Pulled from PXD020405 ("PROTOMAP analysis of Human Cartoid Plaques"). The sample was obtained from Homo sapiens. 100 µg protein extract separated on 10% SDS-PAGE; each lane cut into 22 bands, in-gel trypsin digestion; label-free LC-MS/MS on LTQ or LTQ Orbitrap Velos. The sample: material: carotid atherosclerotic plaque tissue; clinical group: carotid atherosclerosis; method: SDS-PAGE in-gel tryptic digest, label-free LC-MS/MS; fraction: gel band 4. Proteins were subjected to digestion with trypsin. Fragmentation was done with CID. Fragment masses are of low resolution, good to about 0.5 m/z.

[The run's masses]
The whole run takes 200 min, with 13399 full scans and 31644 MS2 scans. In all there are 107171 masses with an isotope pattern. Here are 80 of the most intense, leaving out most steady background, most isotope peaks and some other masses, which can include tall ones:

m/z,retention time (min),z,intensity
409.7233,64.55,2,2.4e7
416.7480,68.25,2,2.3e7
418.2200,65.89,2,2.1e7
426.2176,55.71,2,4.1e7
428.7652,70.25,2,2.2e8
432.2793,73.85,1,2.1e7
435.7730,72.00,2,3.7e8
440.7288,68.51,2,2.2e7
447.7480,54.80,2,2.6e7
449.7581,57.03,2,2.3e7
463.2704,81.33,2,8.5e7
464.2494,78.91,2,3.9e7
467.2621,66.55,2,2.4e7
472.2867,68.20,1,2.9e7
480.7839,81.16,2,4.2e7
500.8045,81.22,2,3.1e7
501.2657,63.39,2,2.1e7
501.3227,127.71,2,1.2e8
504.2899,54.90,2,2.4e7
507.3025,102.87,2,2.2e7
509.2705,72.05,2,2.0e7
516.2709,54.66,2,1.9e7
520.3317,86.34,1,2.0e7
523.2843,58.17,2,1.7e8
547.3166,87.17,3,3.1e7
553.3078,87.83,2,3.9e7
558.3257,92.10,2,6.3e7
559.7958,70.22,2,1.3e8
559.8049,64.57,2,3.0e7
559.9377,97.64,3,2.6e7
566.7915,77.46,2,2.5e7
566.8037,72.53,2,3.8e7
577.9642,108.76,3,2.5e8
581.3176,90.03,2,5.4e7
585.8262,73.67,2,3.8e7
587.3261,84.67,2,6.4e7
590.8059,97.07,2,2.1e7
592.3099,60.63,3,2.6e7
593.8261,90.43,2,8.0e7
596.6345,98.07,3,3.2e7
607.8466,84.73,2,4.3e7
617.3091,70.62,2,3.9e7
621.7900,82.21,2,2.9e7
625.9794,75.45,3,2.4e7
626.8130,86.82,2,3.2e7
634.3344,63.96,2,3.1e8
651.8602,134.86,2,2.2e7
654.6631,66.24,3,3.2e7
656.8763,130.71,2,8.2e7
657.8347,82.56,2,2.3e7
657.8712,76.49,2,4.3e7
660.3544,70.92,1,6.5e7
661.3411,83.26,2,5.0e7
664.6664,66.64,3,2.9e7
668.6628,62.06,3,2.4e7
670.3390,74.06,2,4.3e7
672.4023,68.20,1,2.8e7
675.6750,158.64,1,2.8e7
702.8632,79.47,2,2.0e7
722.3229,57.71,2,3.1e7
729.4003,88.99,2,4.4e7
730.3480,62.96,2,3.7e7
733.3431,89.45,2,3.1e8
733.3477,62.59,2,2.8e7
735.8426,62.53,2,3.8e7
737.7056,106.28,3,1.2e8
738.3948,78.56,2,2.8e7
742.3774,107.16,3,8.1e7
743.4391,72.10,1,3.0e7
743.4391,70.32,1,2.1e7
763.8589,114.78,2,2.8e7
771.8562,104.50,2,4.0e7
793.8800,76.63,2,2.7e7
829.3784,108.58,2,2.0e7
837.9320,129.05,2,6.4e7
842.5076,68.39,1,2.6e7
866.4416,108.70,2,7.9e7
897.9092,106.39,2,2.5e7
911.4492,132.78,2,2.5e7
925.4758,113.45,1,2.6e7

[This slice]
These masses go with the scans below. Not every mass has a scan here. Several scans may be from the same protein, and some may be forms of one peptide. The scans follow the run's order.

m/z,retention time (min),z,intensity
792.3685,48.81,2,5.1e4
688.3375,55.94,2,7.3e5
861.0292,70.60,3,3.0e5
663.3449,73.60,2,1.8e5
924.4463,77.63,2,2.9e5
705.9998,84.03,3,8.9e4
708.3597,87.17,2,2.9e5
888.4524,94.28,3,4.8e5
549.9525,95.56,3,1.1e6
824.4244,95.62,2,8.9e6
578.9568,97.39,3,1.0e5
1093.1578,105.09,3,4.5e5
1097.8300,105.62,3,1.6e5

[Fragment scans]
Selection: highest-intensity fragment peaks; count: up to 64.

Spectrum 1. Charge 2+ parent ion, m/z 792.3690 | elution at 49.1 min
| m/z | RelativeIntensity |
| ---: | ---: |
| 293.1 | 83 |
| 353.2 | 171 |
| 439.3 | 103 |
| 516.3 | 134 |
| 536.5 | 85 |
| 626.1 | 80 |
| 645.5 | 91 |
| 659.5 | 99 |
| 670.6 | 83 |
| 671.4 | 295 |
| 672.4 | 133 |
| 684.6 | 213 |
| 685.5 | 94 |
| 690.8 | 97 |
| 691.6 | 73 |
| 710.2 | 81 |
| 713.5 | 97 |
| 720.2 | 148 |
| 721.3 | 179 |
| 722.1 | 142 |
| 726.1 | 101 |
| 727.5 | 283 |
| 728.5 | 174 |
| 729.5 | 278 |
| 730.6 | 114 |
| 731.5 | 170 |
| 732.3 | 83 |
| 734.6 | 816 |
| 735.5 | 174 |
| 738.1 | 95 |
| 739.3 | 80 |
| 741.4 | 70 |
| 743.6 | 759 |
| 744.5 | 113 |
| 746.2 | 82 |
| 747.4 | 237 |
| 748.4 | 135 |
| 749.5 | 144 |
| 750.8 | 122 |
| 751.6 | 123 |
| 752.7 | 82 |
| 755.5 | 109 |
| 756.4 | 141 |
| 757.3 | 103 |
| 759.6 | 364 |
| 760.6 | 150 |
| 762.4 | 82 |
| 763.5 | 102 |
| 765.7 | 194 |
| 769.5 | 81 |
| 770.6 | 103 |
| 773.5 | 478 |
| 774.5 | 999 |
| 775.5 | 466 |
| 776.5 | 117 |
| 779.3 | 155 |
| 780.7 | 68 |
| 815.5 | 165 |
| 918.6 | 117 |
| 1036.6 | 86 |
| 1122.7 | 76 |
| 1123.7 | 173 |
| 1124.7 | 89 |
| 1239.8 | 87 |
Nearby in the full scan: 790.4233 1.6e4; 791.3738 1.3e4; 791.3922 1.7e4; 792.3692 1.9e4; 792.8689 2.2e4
Ranked matches:
1. KSSTGSPTS[Phospho]PLNAEK [fairly high, 95%]
From: Myosin light chain kinase, smooth muscle (MYLK, Q15746)
Annotated peaks:
y6	671.4
y9 +PTS[Phospho]	1036.6
b7	645.5
b8-NH3	729.5
b9-H3PO4	815.5
b14-H3PO4(2+)	670.6
y10 or b11	1123.7
p-H3PO4(2+)	743.6
y6+i	672.4
b8-NH3+i	730.6

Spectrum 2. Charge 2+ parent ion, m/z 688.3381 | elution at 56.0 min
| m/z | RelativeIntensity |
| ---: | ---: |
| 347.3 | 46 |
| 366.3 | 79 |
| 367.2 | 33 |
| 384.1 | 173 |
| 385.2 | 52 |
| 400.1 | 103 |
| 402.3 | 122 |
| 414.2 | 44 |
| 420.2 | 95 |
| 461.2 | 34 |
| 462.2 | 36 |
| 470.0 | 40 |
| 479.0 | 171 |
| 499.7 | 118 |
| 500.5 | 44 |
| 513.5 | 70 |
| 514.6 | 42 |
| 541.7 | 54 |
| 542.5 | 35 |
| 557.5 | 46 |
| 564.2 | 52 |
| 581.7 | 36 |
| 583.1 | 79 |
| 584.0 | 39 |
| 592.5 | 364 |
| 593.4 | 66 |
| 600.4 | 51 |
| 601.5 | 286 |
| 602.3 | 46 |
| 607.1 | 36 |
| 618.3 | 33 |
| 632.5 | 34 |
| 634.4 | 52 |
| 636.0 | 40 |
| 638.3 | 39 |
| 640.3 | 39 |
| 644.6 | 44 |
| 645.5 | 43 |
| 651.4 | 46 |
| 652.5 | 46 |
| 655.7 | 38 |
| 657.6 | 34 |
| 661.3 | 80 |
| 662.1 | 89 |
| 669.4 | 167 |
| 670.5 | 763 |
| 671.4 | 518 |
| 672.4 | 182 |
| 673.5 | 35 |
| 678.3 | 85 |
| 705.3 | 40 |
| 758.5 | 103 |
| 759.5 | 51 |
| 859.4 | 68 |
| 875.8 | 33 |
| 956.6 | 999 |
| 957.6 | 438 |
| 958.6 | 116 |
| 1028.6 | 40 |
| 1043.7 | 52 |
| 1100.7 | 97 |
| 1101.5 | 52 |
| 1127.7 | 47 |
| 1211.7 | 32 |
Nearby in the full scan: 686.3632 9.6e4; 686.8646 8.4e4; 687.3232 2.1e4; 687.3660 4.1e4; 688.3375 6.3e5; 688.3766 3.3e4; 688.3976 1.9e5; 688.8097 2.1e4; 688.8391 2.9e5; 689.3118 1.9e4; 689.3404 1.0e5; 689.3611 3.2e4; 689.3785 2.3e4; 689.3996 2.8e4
Ranked matches:
1. SSTGSPTSPLNAEK [high, 99%]
From: Myosin light chain kinase, smooth muscle (MYLK, Q15746)
Annotated peaks:
y3 +AEK	347.3
y4 +N	461.2
y7 +SPL	758.5
y8 +T	859.4
y9 +P	956.6
y9(2+)	479.0
y10 +S	1043.7
y12(2+) +TG	601.5
b5	420.2
b7 +PT	618.3
b8 +S	705.3
y12-H2O(2+)	592.5
b5-H2O	402.3
y11 or b12	1100.7
y7+i	759.5
y9+i	957.6

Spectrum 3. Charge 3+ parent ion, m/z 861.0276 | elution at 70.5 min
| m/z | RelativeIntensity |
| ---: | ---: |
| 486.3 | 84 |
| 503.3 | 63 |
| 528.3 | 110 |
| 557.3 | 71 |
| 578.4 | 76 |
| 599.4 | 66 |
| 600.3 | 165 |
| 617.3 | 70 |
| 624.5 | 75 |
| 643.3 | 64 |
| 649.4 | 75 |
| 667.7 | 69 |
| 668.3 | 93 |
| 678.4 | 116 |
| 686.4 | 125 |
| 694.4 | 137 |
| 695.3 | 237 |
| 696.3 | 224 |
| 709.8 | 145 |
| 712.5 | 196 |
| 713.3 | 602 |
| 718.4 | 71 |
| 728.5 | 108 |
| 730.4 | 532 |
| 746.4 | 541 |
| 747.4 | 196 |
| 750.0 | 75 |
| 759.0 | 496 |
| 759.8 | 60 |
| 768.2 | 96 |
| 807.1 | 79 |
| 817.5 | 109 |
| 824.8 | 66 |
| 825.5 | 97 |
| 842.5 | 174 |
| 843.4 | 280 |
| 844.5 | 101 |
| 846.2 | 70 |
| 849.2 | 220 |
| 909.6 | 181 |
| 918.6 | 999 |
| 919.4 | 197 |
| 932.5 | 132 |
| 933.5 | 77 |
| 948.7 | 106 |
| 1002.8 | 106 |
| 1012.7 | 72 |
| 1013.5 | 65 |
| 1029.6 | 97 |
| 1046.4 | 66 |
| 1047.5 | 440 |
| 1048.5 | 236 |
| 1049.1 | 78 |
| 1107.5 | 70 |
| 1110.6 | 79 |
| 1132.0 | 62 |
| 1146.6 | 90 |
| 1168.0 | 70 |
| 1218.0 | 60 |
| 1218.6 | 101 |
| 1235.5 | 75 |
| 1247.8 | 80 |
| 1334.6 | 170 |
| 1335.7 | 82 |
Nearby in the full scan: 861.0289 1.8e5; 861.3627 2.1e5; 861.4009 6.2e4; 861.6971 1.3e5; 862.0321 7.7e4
Ranked matches:
1. NDAGQAEC[Carbamidomethyl]SC[Propionamide]QVTVDDAPASENTK [fairly high, 90%]
From: Myosin light chain kinase, smooth muscle (MYLK, Q15746)
Annotated peaks:
y5	578.4
y6 +A	649.4
y7 +P	746.4
y8 +A	817.5
y9 +D	932.5
y10 +D	1047.5
y11 +V	1146.6
y12 +T	1247.8
y12(2+)	624.5
y17(2+)	948.7
b5	486.3
b6 +A	557.3
b7 +E	686.4
b8 +C[Carbamidomethyl]	846.2
b10 +SC[Propionamide]	1107.5
b11 +Q	1235.5
b12 +V	1334.6
b13(2+) +T	718.4
b14(2+) +V	768.2
b17(2+) +DDA	918.6
b19(2+) +PA	1002.8
b21(2+) +SE	1110.6
y7-H2O	728.5
y10-H2O	1029.6
y21-H2O(2+)	1132.0
b14-H2O(2+)	759.0
b17-H2O(2+)	909.6
y7+i	747.4
b12+i	1335.7

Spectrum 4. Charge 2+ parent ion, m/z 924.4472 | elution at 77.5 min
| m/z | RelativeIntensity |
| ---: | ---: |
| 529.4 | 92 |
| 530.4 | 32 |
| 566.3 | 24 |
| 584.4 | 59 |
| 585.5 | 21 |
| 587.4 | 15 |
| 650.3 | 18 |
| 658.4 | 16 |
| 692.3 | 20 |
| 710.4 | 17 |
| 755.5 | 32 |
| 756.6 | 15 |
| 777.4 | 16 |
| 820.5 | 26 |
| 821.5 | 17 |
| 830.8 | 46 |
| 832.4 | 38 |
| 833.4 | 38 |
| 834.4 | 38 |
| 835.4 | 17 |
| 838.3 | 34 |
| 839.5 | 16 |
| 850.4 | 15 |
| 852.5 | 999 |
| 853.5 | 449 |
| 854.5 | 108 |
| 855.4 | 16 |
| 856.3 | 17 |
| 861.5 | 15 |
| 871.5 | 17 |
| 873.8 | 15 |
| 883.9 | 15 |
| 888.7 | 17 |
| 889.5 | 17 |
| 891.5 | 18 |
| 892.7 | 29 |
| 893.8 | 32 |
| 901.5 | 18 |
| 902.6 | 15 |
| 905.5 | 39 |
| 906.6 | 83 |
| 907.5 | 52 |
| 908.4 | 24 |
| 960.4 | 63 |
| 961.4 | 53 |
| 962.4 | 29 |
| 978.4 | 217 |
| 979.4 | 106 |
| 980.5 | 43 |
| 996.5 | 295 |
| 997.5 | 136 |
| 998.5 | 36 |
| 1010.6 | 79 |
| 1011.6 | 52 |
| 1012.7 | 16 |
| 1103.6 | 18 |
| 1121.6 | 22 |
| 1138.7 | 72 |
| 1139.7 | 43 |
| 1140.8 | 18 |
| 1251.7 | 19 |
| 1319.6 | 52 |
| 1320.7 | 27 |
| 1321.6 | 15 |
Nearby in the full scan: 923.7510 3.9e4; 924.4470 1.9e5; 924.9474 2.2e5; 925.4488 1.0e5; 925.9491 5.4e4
Ranked matches:
1. TSM[Oxidation]C[Propionamide]SIQSAPPEPATLK [medium, 75%]
2. something unlisted [very low, 25%]
From: Calpastatin (CAST, P20810), if the peptide is right
Annotated peaks:
y5	529.4
y7 +PE	755.5
y8 +P	852.5
y10 +SA	1010.6
y11 +Q	1138.7
b7	838.3
b9 +SA	996.5
b12 +PPE	1319.6
y9-H2O	905.5
y9-NH3	906.6
y11-NH3	1121.6
b6-H2O	692.3
b7-H2O	820.5
b9-H2O	978.4
y5+i	530.4
y7+i	756.6
b7-H2O+i	821.5
y8+i	853.5
b9+i	997.5
y10+i	1011.6
y11+i	1139.7

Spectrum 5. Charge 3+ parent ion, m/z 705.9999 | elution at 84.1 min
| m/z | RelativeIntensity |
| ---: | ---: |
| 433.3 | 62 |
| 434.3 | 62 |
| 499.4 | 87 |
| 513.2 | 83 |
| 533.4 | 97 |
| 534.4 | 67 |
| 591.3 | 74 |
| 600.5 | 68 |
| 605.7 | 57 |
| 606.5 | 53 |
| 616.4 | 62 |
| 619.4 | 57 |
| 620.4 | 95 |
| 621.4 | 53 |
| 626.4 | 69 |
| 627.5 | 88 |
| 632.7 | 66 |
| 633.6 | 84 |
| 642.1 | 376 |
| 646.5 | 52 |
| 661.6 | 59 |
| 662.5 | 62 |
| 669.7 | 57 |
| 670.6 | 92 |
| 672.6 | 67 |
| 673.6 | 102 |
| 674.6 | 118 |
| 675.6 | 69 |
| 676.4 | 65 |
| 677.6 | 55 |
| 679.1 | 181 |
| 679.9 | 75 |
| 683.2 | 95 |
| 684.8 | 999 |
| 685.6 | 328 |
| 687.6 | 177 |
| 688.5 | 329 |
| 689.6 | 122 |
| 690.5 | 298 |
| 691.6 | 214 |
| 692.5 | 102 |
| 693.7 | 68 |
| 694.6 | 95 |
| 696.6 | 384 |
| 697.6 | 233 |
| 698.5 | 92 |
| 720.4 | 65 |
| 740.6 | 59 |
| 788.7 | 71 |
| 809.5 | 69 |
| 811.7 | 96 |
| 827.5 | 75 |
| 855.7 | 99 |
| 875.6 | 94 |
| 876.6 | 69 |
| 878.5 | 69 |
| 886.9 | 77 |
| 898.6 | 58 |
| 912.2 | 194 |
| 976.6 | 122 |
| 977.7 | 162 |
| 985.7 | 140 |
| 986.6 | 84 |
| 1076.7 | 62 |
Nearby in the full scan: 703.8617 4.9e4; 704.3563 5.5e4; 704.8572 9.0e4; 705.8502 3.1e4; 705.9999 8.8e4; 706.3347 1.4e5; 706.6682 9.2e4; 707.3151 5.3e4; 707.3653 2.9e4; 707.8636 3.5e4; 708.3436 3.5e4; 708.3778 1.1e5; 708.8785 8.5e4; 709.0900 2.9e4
Ranked matches:
1. NRLDC[Carbamidomethyl]TQC[Carbamidomethyl]LQHPWLM[Oxidation]K [high, 99%]
From: Myosin light chain kinase, smooth muscle (MYLK, Q15746)
Annotated peaks:
y5	690.5
y6 +H	827.5
y10(2+)	679.1
b4	499.4
b13(2+)	855.7
b14(2+) +L	912.2
b15(2+) +M[Oxidation]	985.7
b15-H2O(2+)	976.6

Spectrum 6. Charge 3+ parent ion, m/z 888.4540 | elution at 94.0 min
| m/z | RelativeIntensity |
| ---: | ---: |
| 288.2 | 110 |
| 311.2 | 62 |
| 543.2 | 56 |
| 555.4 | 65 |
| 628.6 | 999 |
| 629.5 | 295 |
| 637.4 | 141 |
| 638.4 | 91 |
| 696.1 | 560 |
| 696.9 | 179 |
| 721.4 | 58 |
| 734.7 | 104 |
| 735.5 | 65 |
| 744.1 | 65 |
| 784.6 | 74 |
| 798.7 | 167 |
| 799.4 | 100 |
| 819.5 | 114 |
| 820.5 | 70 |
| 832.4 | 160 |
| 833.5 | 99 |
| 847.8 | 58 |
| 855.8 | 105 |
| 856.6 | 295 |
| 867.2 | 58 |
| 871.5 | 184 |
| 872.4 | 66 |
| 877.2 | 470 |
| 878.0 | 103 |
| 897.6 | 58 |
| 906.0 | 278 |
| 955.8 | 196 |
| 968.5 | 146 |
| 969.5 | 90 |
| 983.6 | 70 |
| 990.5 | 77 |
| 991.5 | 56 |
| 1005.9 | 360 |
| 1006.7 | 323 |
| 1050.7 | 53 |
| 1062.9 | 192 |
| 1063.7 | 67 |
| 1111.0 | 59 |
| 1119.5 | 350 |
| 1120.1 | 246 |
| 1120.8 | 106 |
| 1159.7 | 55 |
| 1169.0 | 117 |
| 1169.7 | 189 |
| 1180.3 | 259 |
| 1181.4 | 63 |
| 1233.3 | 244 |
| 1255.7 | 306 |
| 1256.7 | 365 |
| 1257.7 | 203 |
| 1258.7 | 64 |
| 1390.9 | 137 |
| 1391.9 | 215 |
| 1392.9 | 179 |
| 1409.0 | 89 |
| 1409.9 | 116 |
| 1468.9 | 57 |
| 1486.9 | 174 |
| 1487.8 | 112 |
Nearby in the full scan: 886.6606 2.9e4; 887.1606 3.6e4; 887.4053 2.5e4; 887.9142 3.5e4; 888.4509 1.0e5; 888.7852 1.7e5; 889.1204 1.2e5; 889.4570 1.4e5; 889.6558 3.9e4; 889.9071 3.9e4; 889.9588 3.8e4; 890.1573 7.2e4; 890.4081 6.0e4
Ranked matches:
1. QAQVNLTVVDKPDPPAGTPC[Carbamidomethyl]ASD[Methyl]IR [medium, 80%]
2. QAQVNLTVVDKPDPPAGTPC[Carbamidomethyl]ASDIR[Methyl] [very low, 5%]
From: Myosin light chain kinase, smooth muscle (MYLK, Q15746)
Annotated peaks, assuming the first:
y2 +IR	288.2
y6	735.5
y7 +P	832.4
y9 +GT	990.5
y12 +PPA	1255.7
y12(2+)	628.6
y14(2+) +PD	734.7
y15(2+) +K	798.7
y16(2+) +D	855.8
y19(2+) +TVV	1005.9
y21(2+) +NL	1119.5
y22(2+) +V	1169.0
b13	1409.0
y22-H2O(2+)	1159.7
b3-NH3	311.2
b10-H2O	1050.7
b13-H2O(2+)	696.1
b6-NH3 or y18(3+)	637.4
y7+i	833.5
y9+i	991.5

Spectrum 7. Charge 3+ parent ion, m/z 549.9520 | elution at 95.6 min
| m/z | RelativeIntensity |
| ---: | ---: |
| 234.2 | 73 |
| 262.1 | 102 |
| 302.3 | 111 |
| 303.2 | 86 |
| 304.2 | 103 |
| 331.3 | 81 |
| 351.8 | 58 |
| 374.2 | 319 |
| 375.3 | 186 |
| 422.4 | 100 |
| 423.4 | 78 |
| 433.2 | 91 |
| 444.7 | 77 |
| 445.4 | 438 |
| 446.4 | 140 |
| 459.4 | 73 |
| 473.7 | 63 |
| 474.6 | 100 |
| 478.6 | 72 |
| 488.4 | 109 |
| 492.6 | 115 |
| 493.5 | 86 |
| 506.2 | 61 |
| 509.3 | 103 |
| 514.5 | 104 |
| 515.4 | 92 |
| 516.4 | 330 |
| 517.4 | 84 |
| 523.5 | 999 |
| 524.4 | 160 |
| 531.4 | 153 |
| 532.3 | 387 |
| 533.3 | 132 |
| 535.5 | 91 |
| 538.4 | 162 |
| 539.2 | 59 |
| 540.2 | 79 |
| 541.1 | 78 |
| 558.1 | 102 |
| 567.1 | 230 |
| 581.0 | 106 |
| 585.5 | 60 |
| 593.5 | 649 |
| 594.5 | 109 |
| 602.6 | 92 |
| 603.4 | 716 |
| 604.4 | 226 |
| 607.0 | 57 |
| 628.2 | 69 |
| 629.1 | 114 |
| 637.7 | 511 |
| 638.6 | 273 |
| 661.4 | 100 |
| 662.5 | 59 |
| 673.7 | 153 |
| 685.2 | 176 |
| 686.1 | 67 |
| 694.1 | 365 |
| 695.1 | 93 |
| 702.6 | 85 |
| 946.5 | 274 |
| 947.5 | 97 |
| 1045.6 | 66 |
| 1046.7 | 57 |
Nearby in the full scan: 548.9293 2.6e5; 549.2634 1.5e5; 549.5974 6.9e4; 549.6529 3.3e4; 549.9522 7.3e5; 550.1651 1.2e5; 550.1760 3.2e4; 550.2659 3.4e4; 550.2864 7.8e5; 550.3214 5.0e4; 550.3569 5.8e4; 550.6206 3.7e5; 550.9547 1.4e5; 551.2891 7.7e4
Ranked matches:
1. NFILDQTNVSAAAQR [high, 99%]
From: Heterogeneous nuclear ribonucleoprotein U (HNRNPU, Q00839)
Annotated peaks:
y2 +QR	303.2
y3 +A	374.2
y4 +A	445.4
y5 +A	516.4
y7 +VS	702.6
y7(2+)	351.8
y9(2+) +TN	459.4
y11(2+) +DQ	581.0
y13(2+) +IL	694.1
b2 +NF	262.1
b4 +IL	488.4
b8	946.5
b8(2+)	473.7
b10(2+) +VS	567.1
b11(2+) +A	602.6
b13(2+) +AA	673.7
b11-H2O(2+)	593.5
a2	234.2
y6(2+) or b5(2+)	302.3
b9-H2O(2+) or y10-H2O(2+)	514.5
y10(2+) or b9(2+)	523.5
y6 or b5	603.4
b12-H2O(2+) or y12-NH3(2+)	629.1
y12(2+) or b12(2+)	637.7
y4+i	446.4
y5+i	517.4
b8+i	947.5

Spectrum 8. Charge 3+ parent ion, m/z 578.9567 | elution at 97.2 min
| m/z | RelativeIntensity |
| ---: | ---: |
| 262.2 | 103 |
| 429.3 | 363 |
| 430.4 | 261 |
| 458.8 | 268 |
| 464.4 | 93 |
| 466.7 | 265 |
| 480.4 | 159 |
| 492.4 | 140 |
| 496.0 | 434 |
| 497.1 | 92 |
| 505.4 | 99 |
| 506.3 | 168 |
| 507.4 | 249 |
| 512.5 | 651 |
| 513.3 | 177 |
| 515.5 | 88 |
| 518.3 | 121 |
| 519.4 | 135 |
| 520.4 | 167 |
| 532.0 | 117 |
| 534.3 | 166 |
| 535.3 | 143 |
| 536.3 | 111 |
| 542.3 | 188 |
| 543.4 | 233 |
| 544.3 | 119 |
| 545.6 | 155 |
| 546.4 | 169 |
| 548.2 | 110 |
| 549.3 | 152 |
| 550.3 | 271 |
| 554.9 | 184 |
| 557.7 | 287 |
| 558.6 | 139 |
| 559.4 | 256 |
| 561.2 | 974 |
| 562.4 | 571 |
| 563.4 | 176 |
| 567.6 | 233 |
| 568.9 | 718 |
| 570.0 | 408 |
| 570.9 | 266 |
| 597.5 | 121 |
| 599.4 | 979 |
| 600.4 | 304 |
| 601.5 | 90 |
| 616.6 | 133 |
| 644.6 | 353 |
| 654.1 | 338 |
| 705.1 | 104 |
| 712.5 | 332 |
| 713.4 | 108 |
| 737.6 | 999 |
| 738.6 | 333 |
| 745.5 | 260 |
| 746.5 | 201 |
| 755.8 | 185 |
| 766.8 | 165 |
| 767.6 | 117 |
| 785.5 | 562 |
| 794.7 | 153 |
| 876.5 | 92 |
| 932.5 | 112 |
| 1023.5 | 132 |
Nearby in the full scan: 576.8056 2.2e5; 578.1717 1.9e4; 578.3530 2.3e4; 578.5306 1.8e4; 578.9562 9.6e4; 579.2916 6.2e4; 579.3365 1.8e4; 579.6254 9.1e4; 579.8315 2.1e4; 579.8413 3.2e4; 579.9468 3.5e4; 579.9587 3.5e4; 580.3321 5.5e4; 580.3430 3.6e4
Ranked matches:
1. KDC[Carbamidomethyl]E[Methyl]VVMM[Oxidation]IGLPGAGK [low, 45%]
2. KD[Methyl]C[Carbamidomethyl]EVVMM[Oxidation]IGLPGAGK [very low, 25%]
3. K[Methyl]DC[Carbamidomethyl]EVVMM[Oxidation]IGLPGAGK [very low, 15%]
4. something unlisted [very low, 15%]
From: Heterogeneous nuclear ribonucleoprotein U (HNRNPU, Q00839)
Annotated peaks, assuming the first:
y5	429.3
y6 +L	542.3
y7 +G	599.4
y8 +I	712.5
y10(2+) +MM[Oxidation]	496.0
y11(2+) +V	545.6
b6	745.5
b7 +M	876.5
b8 +M[Oxidation]	1023.5
b8(2+)	512.5
b9(2+) +I	568.9
b10(2+) +G	597.5
b11(2+) +L	654.1
b14(2+) +PGA	766.8
y7+i	600.4
y8+i	713.4

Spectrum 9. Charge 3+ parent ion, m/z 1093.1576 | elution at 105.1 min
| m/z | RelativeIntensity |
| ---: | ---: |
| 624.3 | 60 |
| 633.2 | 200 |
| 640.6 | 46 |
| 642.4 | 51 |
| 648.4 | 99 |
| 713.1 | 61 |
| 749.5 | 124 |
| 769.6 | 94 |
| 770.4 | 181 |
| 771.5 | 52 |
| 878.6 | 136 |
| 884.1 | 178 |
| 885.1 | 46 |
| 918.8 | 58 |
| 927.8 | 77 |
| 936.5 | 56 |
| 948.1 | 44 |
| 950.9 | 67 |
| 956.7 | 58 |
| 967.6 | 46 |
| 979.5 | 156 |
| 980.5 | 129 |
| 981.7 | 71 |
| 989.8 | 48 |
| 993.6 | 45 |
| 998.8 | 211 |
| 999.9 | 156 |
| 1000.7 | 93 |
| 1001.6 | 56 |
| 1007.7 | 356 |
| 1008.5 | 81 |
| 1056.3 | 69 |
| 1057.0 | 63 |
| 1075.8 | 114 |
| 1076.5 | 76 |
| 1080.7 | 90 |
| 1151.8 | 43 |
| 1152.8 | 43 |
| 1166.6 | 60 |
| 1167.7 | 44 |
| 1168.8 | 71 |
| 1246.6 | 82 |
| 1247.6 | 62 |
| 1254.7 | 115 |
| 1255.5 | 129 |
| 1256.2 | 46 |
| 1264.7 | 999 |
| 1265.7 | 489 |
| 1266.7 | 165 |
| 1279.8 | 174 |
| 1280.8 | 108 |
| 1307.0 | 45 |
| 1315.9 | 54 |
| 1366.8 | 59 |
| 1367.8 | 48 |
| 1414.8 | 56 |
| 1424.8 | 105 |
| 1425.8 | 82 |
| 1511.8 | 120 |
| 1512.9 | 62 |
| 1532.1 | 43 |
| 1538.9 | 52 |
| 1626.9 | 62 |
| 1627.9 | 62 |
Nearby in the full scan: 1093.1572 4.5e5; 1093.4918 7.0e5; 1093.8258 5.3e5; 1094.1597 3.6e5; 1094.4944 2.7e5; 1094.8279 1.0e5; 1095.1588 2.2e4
Ranked matches:
1. KPADDQDPIDALSGDLDSC[Carbamidomethyl]PSTTETSQNTAK [high, 99%]
From: Calpastatin (CAST, P20810)
Annotated peaks:
y6	648.4
y7 +T	749.5
y8 +E	878.6
y9 +T	979.5
y10 +T	1080.7
y12 +PS	1264.7
y12(2+)	633.2
y13 +C[Carbamidomethyl]	1424.8
y14 +S	1511.8
y15 +D	1626.9
y18(2+) +GDL	956.7
y24(2+)	1254.7
b7	770.4
b11	1166.6
b12 +L	1279.8
b12(2+)	640.6
b13 +S	1366.8
b15 +GD	1538.9
b17(2+) +LD	884.1
b19(2+) +SC[Carbamidomethyl]	1007.7
b20(2+) +P	1056.3
b25(2+)	1315.9
b19-H2O(2+)	998.8
b7+i	771.5
y12+i	1265.7
b12+i	1280.8
b13+i	1367.8
y13+i	1425.8
y14+i	1512.9
y15+i	1627.9

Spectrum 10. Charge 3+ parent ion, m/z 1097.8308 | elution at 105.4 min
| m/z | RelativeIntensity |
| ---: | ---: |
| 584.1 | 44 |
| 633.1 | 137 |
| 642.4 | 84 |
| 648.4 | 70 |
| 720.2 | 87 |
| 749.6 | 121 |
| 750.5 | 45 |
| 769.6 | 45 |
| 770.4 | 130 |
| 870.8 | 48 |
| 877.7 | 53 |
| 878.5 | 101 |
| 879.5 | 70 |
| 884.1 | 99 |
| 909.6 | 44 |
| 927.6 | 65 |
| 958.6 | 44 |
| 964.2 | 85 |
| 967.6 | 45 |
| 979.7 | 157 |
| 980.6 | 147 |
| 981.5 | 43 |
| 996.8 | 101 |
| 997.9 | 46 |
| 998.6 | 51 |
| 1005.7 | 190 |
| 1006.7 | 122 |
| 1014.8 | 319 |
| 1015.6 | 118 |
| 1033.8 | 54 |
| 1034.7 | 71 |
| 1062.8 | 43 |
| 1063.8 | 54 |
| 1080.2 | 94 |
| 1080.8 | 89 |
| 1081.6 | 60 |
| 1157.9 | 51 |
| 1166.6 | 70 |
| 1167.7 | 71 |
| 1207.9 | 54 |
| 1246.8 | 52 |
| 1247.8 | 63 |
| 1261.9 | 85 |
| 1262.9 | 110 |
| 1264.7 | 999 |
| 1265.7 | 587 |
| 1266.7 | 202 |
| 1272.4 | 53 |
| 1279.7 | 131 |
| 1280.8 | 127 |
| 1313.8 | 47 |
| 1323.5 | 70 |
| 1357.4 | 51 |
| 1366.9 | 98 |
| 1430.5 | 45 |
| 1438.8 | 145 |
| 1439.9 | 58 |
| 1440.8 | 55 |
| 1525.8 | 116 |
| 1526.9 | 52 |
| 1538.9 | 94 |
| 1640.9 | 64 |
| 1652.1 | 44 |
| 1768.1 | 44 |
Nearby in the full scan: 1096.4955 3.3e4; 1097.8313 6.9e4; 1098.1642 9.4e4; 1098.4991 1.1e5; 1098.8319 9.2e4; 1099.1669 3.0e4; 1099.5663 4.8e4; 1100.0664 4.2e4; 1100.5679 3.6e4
Against scan 9, the neutral mass is about 14.02 Da heavier. Shared peaks include that scan's b17(2+), y6, y7, y8, y9, y10, y12 and y12(2+). Moved by the same mass, divided by the ion's charge: scan 9's b19(2+) to 1014.8, y13 to 1438.8, y14 to 1525.8, y15 to 1640.9, y24(2+) to 1261.9.
Ranked matches:
1. KPADDQDPIDALSGDLDSC[Propionamide]PSTTETSQNTAK [fairly high, 90%]
From: Calpastatin (CAST, P20810)
Annotated peaks:
y6	648.4
y7 +T	749.6
y8 +E	878.5
y9 +T	979.7
y10 +T	1080.8
y11 +S	1167.7
y12 +P	1264.7
y12(2+)	633.1
y13 +C[Propionamide]	1438.8
y13(2+)	720.2
y14 +S	1525.8
y15 +D	1640.9
y16(2+) +L	877.7
y24(2+)	1261.9
b7	770.4
b11	1166.6
b11(2+)	584.1
b12 +L	1279.7
b13 +S	1366.9
b15 +GD	1538.9
b16 +L	1652.1
b17(2+) +D	884.1
b18(2+) +S	927.6
b19(2+) +C[Propionamide]	1014.8
b23(2+)	1207.9
b24(2+) +E	1272.4
b27(2+) +TSQ	1430.5
y12-H2O	1246.8
y12-NH3	1247.8
b19-H2O(2+)	1005.7
b25-H2O(2+)	1313.8
b26-H2O(2+)	1357.4
y7+i	750.5
y8+i	879.5
y12+i	1265.7
b12+i	1280.8
y13+i	1439.9
y14+i	1526.9

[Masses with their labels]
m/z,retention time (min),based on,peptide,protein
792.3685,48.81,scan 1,KSSTGSPTS[Phospho]PLNAEK,MYLK
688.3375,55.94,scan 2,SSTGSPTSPLNAEK,MYLK
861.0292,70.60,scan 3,NDAGQAEC[Carbamidomethyl]SC[Propionamide]QVTVDDAPASENTK,MYLK
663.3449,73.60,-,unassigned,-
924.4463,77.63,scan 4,TSM[Oxidation]C[Propionamide]SIQSAPPEPATLK (uncertain),"CAST, if the peptide is right"
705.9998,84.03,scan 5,NRLDC[Carbamidomethyl]TQC[Carbamidomethyl]LQHPWLM[Oxidation]K,MYLK
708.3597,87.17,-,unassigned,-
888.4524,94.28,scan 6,QAQVNLTVVDKPDPPAGTPC[Carbamidomethyl]ASD[Methyl]IR (site uncertain),MYLK
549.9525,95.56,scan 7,NFILDQTNVSAAAQR,HNRNPU
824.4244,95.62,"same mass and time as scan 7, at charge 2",NFILDQTNVSAAAQR,HNRNPU
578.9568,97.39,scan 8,KDC[Carbamidomethyl]E[Methyl]VVMM[Oxidation]IGLPGAGK (site uncertain),HNRNPU
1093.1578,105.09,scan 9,KPADDQDPIDALSGDLDSC[Carbamidomethyl]PSTTETSQNTAK,CAST
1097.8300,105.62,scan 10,KPADDQDPIDALSGDLDSC[Propionamide]PSTTETSQNTAK,CAST

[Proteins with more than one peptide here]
- Scans 1, 2, 3, 5 and 6: 5 peptides of Myosin light chain kinase, smooth muscle (MYLK, Q15746). These scans cover residues 1174-1197, 1320-1344, 1706-1721 and 1771-1785 of its 1914 residues.
- Scans 7 and 8: 2 peptides of Heterogeneous nuclear ribonucleoprotein U (HNRNPU, Q00839). These scans cover residues 495-510 and 576-590 of its 825 residues.